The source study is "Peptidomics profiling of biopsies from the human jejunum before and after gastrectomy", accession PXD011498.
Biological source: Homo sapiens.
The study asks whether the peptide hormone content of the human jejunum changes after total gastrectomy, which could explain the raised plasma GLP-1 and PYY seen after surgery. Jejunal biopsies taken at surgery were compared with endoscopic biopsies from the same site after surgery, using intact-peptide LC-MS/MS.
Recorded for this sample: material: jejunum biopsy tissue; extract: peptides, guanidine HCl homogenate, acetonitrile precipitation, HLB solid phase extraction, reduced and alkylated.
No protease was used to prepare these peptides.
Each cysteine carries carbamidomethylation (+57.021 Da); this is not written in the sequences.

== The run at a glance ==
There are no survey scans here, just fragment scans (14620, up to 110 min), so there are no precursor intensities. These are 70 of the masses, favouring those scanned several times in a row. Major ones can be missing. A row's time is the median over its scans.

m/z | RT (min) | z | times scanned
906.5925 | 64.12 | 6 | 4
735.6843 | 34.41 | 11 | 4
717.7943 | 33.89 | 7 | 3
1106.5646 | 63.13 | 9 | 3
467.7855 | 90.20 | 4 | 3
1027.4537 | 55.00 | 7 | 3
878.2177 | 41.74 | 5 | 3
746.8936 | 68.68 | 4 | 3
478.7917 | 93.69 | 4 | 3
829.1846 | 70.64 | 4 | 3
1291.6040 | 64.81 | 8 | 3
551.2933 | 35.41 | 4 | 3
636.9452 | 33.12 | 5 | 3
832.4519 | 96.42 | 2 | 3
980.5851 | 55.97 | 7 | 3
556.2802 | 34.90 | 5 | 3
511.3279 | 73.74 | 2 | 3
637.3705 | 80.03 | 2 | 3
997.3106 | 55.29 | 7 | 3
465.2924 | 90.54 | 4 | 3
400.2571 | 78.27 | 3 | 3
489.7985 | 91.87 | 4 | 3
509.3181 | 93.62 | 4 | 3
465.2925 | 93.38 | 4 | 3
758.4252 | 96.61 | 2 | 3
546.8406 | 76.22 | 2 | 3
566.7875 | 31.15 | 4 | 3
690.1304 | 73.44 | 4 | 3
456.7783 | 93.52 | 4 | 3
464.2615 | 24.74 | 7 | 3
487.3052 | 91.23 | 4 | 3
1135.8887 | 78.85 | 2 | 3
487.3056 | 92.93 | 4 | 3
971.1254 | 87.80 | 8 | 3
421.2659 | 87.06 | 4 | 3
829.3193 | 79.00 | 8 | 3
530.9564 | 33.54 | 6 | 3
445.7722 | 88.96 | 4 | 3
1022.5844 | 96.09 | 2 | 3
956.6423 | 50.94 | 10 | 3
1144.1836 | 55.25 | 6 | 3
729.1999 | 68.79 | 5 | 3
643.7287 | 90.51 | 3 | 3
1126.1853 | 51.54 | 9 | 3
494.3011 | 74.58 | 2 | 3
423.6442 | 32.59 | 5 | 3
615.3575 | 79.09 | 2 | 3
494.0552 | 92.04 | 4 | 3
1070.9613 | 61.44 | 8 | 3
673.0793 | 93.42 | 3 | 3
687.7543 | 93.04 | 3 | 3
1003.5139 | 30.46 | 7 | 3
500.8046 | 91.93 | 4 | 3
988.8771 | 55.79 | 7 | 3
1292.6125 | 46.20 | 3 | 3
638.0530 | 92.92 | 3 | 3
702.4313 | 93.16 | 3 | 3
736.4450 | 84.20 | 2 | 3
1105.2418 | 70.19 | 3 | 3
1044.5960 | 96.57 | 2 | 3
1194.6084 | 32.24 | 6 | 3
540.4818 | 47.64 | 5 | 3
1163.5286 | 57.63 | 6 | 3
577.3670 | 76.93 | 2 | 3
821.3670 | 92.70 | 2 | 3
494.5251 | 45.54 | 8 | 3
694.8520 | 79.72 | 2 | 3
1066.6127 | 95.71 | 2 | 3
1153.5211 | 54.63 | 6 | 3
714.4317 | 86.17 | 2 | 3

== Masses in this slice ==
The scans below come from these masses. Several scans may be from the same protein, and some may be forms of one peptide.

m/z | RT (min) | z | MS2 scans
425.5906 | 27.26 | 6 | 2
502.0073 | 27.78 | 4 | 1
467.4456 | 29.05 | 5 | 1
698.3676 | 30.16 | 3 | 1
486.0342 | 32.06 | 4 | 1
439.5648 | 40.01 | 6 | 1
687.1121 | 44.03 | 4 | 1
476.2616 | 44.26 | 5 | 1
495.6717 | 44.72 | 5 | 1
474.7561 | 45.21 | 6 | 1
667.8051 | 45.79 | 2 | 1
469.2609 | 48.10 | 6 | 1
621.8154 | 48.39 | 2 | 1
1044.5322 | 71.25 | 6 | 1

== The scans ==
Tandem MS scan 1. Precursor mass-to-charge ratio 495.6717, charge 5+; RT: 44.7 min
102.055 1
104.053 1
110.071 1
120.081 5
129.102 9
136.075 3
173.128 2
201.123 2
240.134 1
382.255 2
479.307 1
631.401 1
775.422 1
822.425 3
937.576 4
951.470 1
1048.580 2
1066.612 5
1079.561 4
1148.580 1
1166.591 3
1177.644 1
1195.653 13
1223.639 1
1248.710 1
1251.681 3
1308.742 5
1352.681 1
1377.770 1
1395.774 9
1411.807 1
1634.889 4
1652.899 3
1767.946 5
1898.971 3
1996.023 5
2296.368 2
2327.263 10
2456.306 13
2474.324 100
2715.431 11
Call: PRKPPMDEKSLEEARKIFRF, 99%
Protein: Glutathione S-transferase A1 (GSTA1, P08263)
Peaks accounted for: imm. E = 102.06; imm. M = 104.05; imm. F = 120.08; b3 = 382.26; b4 = 479.31; b7 = 822.43; y7 = 937.58; b8 = 951.47; y8 = 1066.61; b9 = 1079.56; b10-H2O = 1148.58; b10 = 1166.59; y9-H2O = 1177.64; y9 = 1195.65; y10 = 1308.74; y11-H2O = 1377.77; y11 = 1395.77; y13-H2O = 1634.89; y13 = 1652.90; y14 = 1767.95; y15 = 1898.97; y16 = 1996.02; precursor = 2474.32

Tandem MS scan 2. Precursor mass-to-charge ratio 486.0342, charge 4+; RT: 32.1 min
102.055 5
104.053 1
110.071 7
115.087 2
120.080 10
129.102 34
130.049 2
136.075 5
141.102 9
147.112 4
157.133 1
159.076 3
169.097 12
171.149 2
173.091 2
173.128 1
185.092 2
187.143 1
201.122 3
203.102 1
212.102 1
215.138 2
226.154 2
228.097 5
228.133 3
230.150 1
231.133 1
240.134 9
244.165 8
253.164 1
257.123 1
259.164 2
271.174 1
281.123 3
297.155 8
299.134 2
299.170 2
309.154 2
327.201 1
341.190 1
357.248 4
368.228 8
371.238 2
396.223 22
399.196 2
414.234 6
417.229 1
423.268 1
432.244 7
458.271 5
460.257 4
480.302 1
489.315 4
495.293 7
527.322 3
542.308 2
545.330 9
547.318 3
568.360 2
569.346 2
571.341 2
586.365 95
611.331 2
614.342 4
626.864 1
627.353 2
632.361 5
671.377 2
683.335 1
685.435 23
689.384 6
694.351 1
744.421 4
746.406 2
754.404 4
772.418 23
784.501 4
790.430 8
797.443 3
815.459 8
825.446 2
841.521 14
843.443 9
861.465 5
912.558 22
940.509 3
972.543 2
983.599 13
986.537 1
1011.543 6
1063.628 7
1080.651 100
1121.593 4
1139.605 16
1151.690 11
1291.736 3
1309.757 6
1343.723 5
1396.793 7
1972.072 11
Call: KTTTLSGTAPAAGVVPSRVK, 99%
Protein: Microtubule-associated protein 4 (MAP4, P27816)
Peaks accounted for: y1-H2O = 129.10; internal AP-CO = 141.10; y1 = 147.11; internal GT = 159.08; internal AP = 169.10; internal TA = 173.09; internal LS-CO = 173.13; internal PS = 185.09; internal TL-CO = 187.14; internal LS = 201.12; internal TT = 203.10; internal TL = 215.14; internal AGV = 228.13; b2 = 230.15; internal APA = 240.13; internal PAAG = 297.16; internal AAGV = 299.17; internal AGVV = 327.20; internal PAAGV = 396.22; b4-H2O = 414.23; b4 = 432.24; y4 = 489.32; internal PAAGVV = 495.29; b5-H2O = 527.32; b5 = 545.33; y5-H2O = 568.36; y5-NH3 = 569.35; y5 = 586.37; b6 = 632.36; b7-H2O = 671.38; y6 = 685.44; b7 = 689.38; b8-H2O = 772.42; y7 = 784.50; b8 = 790.43; y17-NH3^2 = 797.44; y8 = 841.52; b9 = 861.47; y9 = 912.56; b10-H2O = 940.51; y10 = 983.60; b11-H2O = 1011.54; y11-NH3 = 1063.63; y11 = 1080.65; b13-H2O = 1139.61; y12 = 1151.69; y14-H2O = 1291.74; y14 = 1309.76; y15 = 1396.79

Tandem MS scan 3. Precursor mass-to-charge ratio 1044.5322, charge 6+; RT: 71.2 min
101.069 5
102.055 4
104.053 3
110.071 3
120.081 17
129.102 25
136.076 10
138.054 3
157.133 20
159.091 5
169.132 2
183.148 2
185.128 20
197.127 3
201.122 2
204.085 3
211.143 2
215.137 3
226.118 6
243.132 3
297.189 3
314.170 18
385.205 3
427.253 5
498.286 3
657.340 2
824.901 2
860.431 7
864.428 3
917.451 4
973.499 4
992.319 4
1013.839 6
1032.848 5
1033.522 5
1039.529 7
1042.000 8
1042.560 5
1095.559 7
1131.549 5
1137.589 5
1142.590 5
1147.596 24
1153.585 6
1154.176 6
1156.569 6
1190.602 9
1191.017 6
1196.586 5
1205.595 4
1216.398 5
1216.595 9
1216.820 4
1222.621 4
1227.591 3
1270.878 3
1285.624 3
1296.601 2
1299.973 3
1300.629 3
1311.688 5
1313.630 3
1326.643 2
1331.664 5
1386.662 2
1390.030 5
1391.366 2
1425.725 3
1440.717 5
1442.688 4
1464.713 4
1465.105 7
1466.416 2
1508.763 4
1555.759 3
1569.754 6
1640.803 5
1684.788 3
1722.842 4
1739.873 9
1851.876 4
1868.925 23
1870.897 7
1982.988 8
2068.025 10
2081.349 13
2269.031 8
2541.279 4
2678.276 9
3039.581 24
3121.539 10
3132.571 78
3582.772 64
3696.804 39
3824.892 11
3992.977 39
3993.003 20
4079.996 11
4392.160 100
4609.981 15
Call: no peptide assigned

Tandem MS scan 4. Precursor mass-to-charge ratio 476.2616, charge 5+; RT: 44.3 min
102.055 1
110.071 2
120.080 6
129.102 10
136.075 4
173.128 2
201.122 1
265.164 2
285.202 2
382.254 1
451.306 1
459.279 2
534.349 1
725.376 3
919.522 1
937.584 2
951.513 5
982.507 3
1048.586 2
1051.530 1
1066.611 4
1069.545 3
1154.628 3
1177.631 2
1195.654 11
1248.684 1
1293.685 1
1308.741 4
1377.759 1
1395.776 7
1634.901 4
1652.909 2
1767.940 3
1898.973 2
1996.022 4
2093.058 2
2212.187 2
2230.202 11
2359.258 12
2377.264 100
Relative to scan 1, this peptide measures about 97.05 Da lighter. Recurring here: scan 1's y8, y9, y10, y11, y13, y14, y15 and y16. Shifted by that mass: that scan's b3 to 285.20 (b2 here), b4 to 382.25 (b3 here), b7 to 725.38 (b6 here), b9 to 982.51 (b8 here), b10 to 1069.55 (b9 here).
Call: RKPPMDEKSLEEARKIFRF, 99%
Protein: Glutathione S-transferase A1 (GSTA1, P08263) (or a close relative)
Peaks accounted for: imm. E = 102.06; imm. F = 120.08; b2 = 285.20; b3 = 382.25; b6 = 725.38; y7 = 937.58; b8 = 982.51; y8-H2O = 1048.59; b9-H2O = 1051.53; y8 = 1066.61; b9 = 1069.55; y9-H2O = 1177.63; y9 = 1195.65; y10 = 1308.74; y11-H2O = 1377.76; y11 = 1395.78; y13-H2O = 1634.90; y13 = 1652.91; y14 = 1767.94; y15 = 1898.97; y16 = 1996.02; y17 = 2093.06; b18 = 2212.19; precursor = 2377.26

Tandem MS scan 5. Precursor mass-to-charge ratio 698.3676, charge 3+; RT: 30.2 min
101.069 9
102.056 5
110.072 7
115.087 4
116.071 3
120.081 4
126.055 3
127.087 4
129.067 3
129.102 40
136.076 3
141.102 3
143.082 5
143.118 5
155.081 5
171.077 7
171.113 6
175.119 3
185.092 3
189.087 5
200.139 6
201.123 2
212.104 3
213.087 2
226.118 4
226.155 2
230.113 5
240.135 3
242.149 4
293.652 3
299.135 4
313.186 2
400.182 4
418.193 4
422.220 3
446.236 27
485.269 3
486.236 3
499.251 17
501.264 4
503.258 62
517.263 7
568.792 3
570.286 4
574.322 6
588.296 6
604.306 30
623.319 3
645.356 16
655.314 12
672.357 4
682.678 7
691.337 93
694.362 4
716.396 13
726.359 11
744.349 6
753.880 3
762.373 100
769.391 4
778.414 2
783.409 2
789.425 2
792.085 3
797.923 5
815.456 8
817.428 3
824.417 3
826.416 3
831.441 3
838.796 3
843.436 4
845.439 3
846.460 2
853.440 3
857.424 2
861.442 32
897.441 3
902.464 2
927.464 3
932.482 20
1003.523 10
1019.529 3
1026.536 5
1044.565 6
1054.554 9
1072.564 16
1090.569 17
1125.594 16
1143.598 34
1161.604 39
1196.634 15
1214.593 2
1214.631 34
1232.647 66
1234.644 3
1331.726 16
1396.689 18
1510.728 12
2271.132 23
Call: STQTVAKTTTAAAVASTGPSSR, 99%
Protein: Microtubule-associated protein 4 (MAP4, P27816)
Peaks accounted for: imm. Q = 101.07; internal AA-CO = 115.09; internal GP-CO = 127.09; internal AA = 143.08; internal VA-CO = 143.12; internal GP = 155.08; b2-H2O = 171.08; internal VA = 171.11; y1 = 175.12; internal PS = 185.09; b2 = 189.09; internal AK = 200.14; internal TV = 201.12; internal TQ-H2O = 212.10; internal TQ = 230.11; internal AAV = 242.15; y6-H2O^2 = 293.65; b3-H2O = 299.14; internal AAAV = 313.19; b4-H2O = 400.18; b4 = 418.19; y9-H2O^2 = 422.22; y4 = 446.24; y5-NH3 = 486.24; b5-H2O = 499.25; b10-H2O^2 = 501.26; y5 = 503.26; b5 = 517.26; b6-H2O = 570.29; b6 = 588.30; y6 = 604.31; y7 = 691.34; b7 = 716.40; y8 = 762.37; y9-H2O = 843.44; y9 = 861.44; y10 = 932.48; y11 = 1003.52; b10 = 1019.53; b11-H2O = 1072.56; b11 = 1090.57; b12-H2O = 1143.60; b12 = 1161.60; b13-H2O = 1214.63; b13 = 1232.65; b14 = 1331.73

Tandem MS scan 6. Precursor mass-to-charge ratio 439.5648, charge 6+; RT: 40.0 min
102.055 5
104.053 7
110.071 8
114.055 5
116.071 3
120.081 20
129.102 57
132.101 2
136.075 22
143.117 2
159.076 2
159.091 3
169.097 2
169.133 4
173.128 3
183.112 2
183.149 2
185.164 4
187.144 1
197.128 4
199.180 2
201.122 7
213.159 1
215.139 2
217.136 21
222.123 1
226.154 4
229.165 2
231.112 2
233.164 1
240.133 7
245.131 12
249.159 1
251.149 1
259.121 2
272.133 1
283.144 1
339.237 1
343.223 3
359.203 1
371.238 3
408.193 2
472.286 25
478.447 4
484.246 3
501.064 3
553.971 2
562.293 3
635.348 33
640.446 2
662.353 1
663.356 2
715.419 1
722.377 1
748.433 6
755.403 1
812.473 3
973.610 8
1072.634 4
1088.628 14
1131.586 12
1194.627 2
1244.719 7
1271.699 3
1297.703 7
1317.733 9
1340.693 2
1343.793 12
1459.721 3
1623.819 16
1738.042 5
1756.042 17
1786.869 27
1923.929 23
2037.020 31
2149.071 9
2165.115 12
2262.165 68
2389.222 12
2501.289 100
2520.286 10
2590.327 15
Call: [Acetyl]-AEKPKLHYFNARGRMESTRWL, 90%
Protein: Glutathione S-transferase A1 (GSTA1, P08263)
Peaks accounted for: imm. E = 102.06; imm. M = 104.05; imm. H = 110.07; b1 = 114.06; imm. F = 120.08; y1 = 132.10; imm. Y = 136.08; imm. W = 159.09; internal KP = 226.15; internal LH = 251.15; internal PKL = 339.24; y5 = 662.35; y17^3 = 722.38; y18^2 = 1131.59; y12-NH3 = 1459.72; y13 = 1623.82; y14 = 1786.87; y15 = 1923.93; y16 = 2037.02; y17 = 2165.12; y18 = 2262.17; b20 = 2501.29

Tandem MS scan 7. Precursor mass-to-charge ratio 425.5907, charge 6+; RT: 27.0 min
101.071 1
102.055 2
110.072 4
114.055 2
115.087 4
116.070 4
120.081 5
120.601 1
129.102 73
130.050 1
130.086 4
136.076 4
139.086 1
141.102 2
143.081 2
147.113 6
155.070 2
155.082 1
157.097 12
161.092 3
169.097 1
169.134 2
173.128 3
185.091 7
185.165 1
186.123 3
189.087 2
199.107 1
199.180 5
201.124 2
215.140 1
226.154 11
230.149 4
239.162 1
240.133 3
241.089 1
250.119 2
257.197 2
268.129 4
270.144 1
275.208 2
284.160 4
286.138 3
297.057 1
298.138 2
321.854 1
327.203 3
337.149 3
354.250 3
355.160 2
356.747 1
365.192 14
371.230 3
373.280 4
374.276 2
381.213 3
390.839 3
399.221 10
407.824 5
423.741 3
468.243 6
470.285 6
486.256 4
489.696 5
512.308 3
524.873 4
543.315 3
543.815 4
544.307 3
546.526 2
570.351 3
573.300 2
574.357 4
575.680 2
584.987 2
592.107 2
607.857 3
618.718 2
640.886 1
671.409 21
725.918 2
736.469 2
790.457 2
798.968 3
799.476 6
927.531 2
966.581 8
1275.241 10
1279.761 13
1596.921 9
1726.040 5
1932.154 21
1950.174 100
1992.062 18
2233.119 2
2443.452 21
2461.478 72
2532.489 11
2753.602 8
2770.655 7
Call: SPSTLLPKKPTAIKTEGKPAEVKK, 95%
Protein: Microtubule-associated protein 4 (MAP4, P27816)
Peaks accounted for: imm. E = 102.06; y1-H2O = 129.10; y1-NH3 = 130.09; internal PA-CO = 141.10; y1 = 147.11; a2 = 157.10; internal ST-CO = 161.09; internal PA = 169.10; b2 = 185.09; internal GK = 186.12; internal ST = 189.09; internal PT = 199.11; internal TL = 215.14; internal PK = 226.15; internal KT = 230.15; y2-H2O = 257.20; internal PST-H2O = 268.13; internal PTA = 270.14; y2 = 275.21; internal PST = 286.14; internal PAE = 298.14; y6-H2O^2 = 327.20; internal PKK = 354.25; b4-H2O = 355.16; y3 = 374.28; internal PSTL = 399.22; b5-H2O = 468.24; b5 = 486.26; internal PSTLL = 512.31; y10^2 = 543.82; y5 = 574.36; y16^3 = 575.68; y11^2 = 607.86; y6 = 671.41; y15-NH3^2 = 790.46; y15^2 = 798.97; y18-H2O^2 = 966.58; y15 = 1596.92; y18-H2O = 1932.15; y18 = 1950.17; y23-H2O = 2443.45; y23 = 2461.48

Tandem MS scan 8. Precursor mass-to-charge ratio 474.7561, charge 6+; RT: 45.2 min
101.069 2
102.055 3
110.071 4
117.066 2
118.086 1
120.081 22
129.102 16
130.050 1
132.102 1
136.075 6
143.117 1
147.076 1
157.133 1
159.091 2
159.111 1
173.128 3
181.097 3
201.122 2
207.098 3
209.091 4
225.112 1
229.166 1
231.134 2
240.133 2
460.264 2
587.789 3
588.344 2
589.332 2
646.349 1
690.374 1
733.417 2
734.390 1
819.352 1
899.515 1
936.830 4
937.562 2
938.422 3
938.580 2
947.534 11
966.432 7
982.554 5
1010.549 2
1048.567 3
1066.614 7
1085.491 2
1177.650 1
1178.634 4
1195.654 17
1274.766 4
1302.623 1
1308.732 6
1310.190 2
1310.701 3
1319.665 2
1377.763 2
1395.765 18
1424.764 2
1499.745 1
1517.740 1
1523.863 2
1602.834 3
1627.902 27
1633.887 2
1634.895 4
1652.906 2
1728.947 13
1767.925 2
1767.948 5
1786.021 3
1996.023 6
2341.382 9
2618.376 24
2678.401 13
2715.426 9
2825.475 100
Relative to scan 1, the neutral mass is about 369.17 Da heavier. Recurring here: scan 1's y7, y8, y9, y10, y11, y13, y14 and y16.
Call: QPGSPRKPPMDEKSLEEARKIFRF, 99%
Protein: Glutathione S-transferase A1 (GSTA1, P08263)
Peaks accounted for: imm. Q = 101.07; imm. E = 102.06; imm. F = 120.08; b2-NH3 = 209.09; b11-NH3^2 = 587.79; y9-H2O^2 = 589.33; b7-NH3 = 734.39; y7 = 937.56; y8 = 1066.61; y9-H2O = 1177.65; y9-NH3 = 1178.63; y9 = 1195.65; b12-H2O = 1302.62; y10 = 1308.73; y11-H2O = 1377.76; y11 = 1395.77; b14-H2O = 1517.74; y12 = 1523.86; y13-H2O = 1634.90; y13 = 1652.91; y14 = 1767.95; y16 = 1996.02; y22 = 2618.38; b23 = 2678.40; y23 = 2715.43

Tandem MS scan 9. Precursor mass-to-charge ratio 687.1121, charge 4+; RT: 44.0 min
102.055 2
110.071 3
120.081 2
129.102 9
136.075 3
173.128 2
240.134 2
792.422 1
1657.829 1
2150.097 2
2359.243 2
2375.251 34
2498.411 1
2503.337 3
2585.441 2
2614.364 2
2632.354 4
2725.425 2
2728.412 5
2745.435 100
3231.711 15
Relative to scan 6, this peptide measures about 113.07 Da heavier. Shifted by that mass: scan 6's b20 to 2614.36 (b21 here), y16 to 2150.10 (y17 here), y18 to 2375.25 (y19 here).
Call: [Acetyl]-AEKPKLHYFNARGRMESTRWLL, 60%; or anything else, 40%
Protein: Glutathione S-transferase A1 (GSTA1, P08263), if the peptide is right
Peaks accounted for: imm. E = 102.06; imm. H = 110.07; imm. F = 120.08; imm. Y = 136.08; y19^3 = 792.42; y17 = 2150.10; y19 = 2375.25; y20 = 2503.34; b21 = 2614.36; precursor = 2745.44

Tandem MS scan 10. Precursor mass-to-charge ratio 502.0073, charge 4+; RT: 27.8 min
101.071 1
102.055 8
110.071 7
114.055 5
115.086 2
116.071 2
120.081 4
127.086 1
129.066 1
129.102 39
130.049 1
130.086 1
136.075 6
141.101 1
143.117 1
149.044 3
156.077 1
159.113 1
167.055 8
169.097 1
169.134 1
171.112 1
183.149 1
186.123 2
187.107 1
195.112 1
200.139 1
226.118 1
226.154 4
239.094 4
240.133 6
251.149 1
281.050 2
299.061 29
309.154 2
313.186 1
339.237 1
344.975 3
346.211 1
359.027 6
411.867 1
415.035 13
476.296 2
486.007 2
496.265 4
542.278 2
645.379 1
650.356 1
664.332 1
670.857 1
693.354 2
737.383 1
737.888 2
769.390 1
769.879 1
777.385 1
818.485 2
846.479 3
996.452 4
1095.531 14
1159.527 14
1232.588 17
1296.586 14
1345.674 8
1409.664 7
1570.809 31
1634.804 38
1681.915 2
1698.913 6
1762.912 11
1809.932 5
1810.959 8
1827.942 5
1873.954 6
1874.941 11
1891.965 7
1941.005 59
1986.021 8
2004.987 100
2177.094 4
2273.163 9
Relative to scan 6, the neutral mass is about 627.35 Da lighter. The peaks in common include scan 6's b1. Shifted by that mass: that scan's y13 to 996.45 (y8 here), y14 to 1159.53 (y9 here), y15 to 1296.59 (y10 here), y16 to 1409.66 (y11 here), y18 to 1634.80 (y13 here).
Call: [Acetyl]-AEKPKLHYFNARGRM[Oxidation]E, 99%
Protein: Glutathione S-transferase A1 (GSTA1, P08263)
Peaks accounted for: imm. E = 102.06; imm. H = 110.07; b1 = 114.06; imm. F = 120.08; y1-H2O = 130.05; imm. Y = 136.08; internal PKL = 339.24; b6-H2O^2 = 346.21; internal PKLH = 476.30; precursor-CH4SO^4 = 486.01; b8-H2O^2 = 496.27; y5 = 664.33; y12-CH4SO^2 = 737.38; y12^2 = 769.39; a7 = 818.49; b7 = 846.48; y8 = 996.45; y9-CH4SO = 1095.53; y9 = 1159.53; y10-CH4SO = 1232.59; y10 = 1296.59; y11-CH4SO = 1345.67; y11 = 1409.66; y13-CH4SO = 1570.81; y13 = 1634.80; y14-CH4SO = 1698.91; y14 = 1762.91; y15-H2O = 1873.95; y15-NH3 = 1874.94; y15 = 1891.97

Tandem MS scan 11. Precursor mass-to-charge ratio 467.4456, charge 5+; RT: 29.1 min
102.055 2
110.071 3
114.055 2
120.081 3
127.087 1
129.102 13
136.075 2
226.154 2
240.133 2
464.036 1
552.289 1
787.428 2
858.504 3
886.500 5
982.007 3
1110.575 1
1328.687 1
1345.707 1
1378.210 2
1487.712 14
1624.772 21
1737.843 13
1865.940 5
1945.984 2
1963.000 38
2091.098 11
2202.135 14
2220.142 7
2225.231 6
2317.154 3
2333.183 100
Against scan 6, the neutral mass is about 299.15 Da lighter. The peaks in common include that scan's b1. Moved by the same mass: scan 6's y14 to 1487.71 (y12 here), y15 to 1624.77 (y13 here), y16 to 1737.84 (y14 here), y17 to 1865.94 (y15 here), y18 to 1963.00 (y16 here).
Call: [Acetyl]-AEKPKLHYFNARGRMESTR, 90%
Protein: Glutathione S-transferase A1 (GSTA1, P08263)
Peaks accounted for: imm. E = 102.06; imm. H = 110.07; b1 = 114.06; imm. F = 120.08; imm. Y = 136.08; internal KP = 226.15; precursor-NH3^5 = 464.04; y16^2 = 982.01; y18^2 = 1110.58; y12 = 1487.71; y13 = 1624.77; y14 = 1737.84; y15 = 1865.94; y16-NH3 = 1945.98; y16 = 1963.00; y17 = 2091.10; y18-H2O = 2202.14; y18 = 2220.14; precursor = 2333.18

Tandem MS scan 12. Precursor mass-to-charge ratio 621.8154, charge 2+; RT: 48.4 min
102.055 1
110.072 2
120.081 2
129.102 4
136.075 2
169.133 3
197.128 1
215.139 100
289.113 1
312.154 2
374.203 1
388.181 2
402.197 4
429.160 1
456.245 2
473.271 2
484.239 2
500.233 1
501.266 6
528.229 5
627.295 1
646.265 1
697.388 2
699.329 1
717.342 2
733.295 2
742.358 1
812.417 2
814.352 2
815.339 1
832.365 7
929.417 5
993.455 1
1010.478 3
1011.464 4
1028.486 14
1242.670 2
Call: VSSNISEDPVPV, 99%
Protein: VIP peptides (VIP, P01282)
Peaks accounted for: imm. E = 102.06; y2-H2O = 197.13; y2 = 215.14; internal SSN = 289.11; internal DPV = 312.15; b4 = 388.18; internal SSNI = 402.20; internal SEDP = 429.16; a5 = 473.27; b5-NH3 = 484.24; b5 = 501.27; b7-H2O = 699.33; b7 = 717.34; y7 = 742.36; b8-H2O = 814.35; b8-NH3 = 815.34; b8 = 832.37; b9 = 929.42; b10-H2O = 1010.48; b10-NH3 = 1011.46; b10 = 1028.49

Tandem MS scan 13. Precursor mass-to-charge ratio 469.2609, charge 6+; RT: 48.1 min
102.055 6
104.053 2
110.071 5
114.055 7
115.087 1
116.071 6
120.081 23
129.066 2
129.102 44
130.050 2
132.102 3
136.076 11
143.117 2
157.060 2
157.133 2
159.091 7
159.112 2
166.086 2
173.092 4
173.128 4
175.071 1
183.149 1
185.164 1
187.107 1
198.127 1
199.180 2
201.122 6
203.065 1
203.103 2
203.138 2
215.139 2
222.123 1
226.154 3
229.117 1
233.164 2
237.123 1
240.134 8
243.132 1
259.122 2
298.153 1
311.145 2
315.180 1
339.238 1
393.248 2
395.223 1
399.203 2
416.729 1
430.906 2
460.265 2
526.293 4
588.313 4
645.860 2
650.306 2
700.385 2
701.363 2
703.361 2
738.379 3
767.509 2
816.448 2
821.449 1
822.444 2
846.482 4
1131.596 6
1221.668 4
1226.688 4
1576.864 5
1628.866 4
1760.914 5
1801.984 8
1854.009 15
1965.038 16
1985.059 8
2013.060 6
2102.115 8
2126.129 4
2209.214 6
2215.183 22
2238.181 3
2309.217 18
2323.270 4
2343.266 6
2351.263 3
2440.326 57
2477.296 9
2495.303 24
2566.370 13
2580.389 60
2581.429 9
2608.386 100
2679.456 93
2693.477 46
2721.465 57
Call: [Acetyl]-AEKPKLHYSNIRGRMESIRWLLA, 99%
Protein: Glutathione S-transferase A2 (GSTA2, P09210)
Peaks accounted for: imm. E = 102.06; imm. M = 104.05; imm. H = 110.07; b1 = 114.06; imm. Y = 136.08; imm. W = 159.09; internal SI-CO = 173.13; internal SI = 201.12; y2 = 203.14; internal KP = 226.15; internal PKL = 339.24; y17^3 = 701.36; b7 = 846.48; y15 = 1801.98; y16 = 1965.04; y17 = 2102.12; y18 = 2215.18; b19 = 2309.22; y19 = 2343.27; y20 = 2440.33; b20-H2O = 2477.30; b20 = 2495.30; a21 = 2580.39; b21 = 2608.39; y22-H2O = 2679.46; a22 = 2693.48; b22 = 2721.47

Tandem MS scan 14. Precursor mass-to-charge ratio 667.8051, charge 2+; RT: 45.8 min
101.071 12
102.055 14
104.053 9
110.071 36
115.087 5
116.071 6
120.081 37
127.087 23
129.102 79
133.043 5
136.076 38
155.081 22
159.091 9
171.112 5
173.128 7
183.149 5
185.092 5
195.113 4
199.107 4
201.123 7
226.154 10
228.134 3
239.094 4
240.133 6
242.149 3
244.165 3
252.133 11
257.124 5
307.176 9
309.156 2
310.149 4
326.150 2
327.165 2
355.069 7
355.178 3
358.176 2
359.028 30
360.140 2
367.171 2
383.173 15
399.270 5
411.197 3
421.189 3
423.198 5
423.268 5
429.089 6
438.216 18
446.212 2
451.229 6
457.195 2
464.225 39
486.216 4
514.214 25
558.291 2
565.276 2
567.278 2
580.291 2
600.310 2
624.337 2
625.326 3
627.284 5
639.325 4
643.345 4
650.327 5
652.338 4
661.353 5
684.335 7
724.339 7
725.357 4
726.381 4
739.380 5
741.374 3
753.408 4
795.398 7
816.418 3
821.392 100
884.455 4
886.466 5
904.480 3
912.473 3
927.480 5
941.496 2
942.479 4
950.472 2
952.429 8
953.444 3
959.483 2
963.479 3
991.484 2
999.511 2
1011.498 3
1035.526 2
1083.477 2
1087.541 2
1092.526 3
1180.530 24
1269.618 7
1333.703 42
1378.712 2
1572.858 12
Call: GPPMMPPYPGPGH, 99%
Protein: Galectin-4 (LGALS4, P56470)
Peaks accounted for: imm. M = 104.05; imm. H = 110.07; a2 = 127.09; imm. Y = 136.08; b2 = 155.08; internal PP = 195.11; b3 = 252.13; internal PGPG = 309.16; y3 = 310.15; internal PPM = 326.15; a4 = 355.18; internal PPY = 358.18; internal PMM = 360.14; y4 = 367.17; b4 = 383.17; y8^2 = 411.20; internal PPMM = 457.20; y5 = 464.23; a5 = 486.22; b5 = 514.21; y6 = 627.28; y7 = 724.34; y8 = 821.39; y9 = 952.43; y10 = 1083.48; y11 = 1180.53

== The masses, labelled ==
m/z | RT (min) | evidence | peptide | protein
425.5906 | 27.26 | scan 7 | SPSTLLPKKPTAIKTEGKPAEVKK | MAP4
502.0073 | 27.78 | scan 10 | [Acetyl]-AEKPKLHYFNARGRM[Oxidation]E | GSTA1
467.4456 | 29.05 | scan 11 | [Acetyl]-AEKPKLHYFNARGRMESTR | GSTA1
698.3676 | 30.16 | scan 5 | STQTVAKTTTAAAVASTGPSSR | MAP4
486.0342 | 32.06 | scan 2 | KTTTLSGTAPAAGVVPSRVK | MAP4
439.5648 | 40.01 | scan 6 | [Acetyl]-AEKPKLHYFNARGRMESTRWL | GSTA1
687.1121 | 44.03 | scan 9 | [Acetyl]-AEKPKLHYFNARGRMESTRWLL (uncertain) | GSTA1, if the peptide is right
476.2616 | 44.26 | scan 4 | RKPPMDEKSLEEARKIFRF | GSTA1 (or a close relative)
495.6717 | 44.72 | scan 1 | PRKPPMDEKSLEEARKIFRF | GSTA1
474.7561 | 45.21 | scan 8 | QPGSPRKPPMDEKSLEEARKIFRF | GSTA1
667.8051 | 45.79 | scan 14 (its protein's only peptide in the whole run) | GPPMMPPYPGPGH | LGALS4 (rests on one peptide)
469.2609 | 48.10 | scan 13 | [Acetyl]-AEKPKLHYSNIRGRMESIRWLLA | GSTA2
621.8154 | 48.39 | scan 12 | VSSNISEDPVPV | VIP
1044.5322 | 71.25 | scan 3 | unknown | -

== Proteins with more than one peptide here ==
- Scans 1, 4, 6, 8, 10 and 11: 6 peptides of Glutathione S-transferase A1 (GSTA1, P08263). These scans cover residues 2-22 and 199-222 of its 222 residues. 1 of the peptides could also come from a close relative. Scan 9 may belong here too.
- Scans 2, 5 and 7: 3 peptides of Microtubule-associated protein 4 (MAP4, P27816). These scans cover residues 803-848 and 871-890 of its 1152 residues.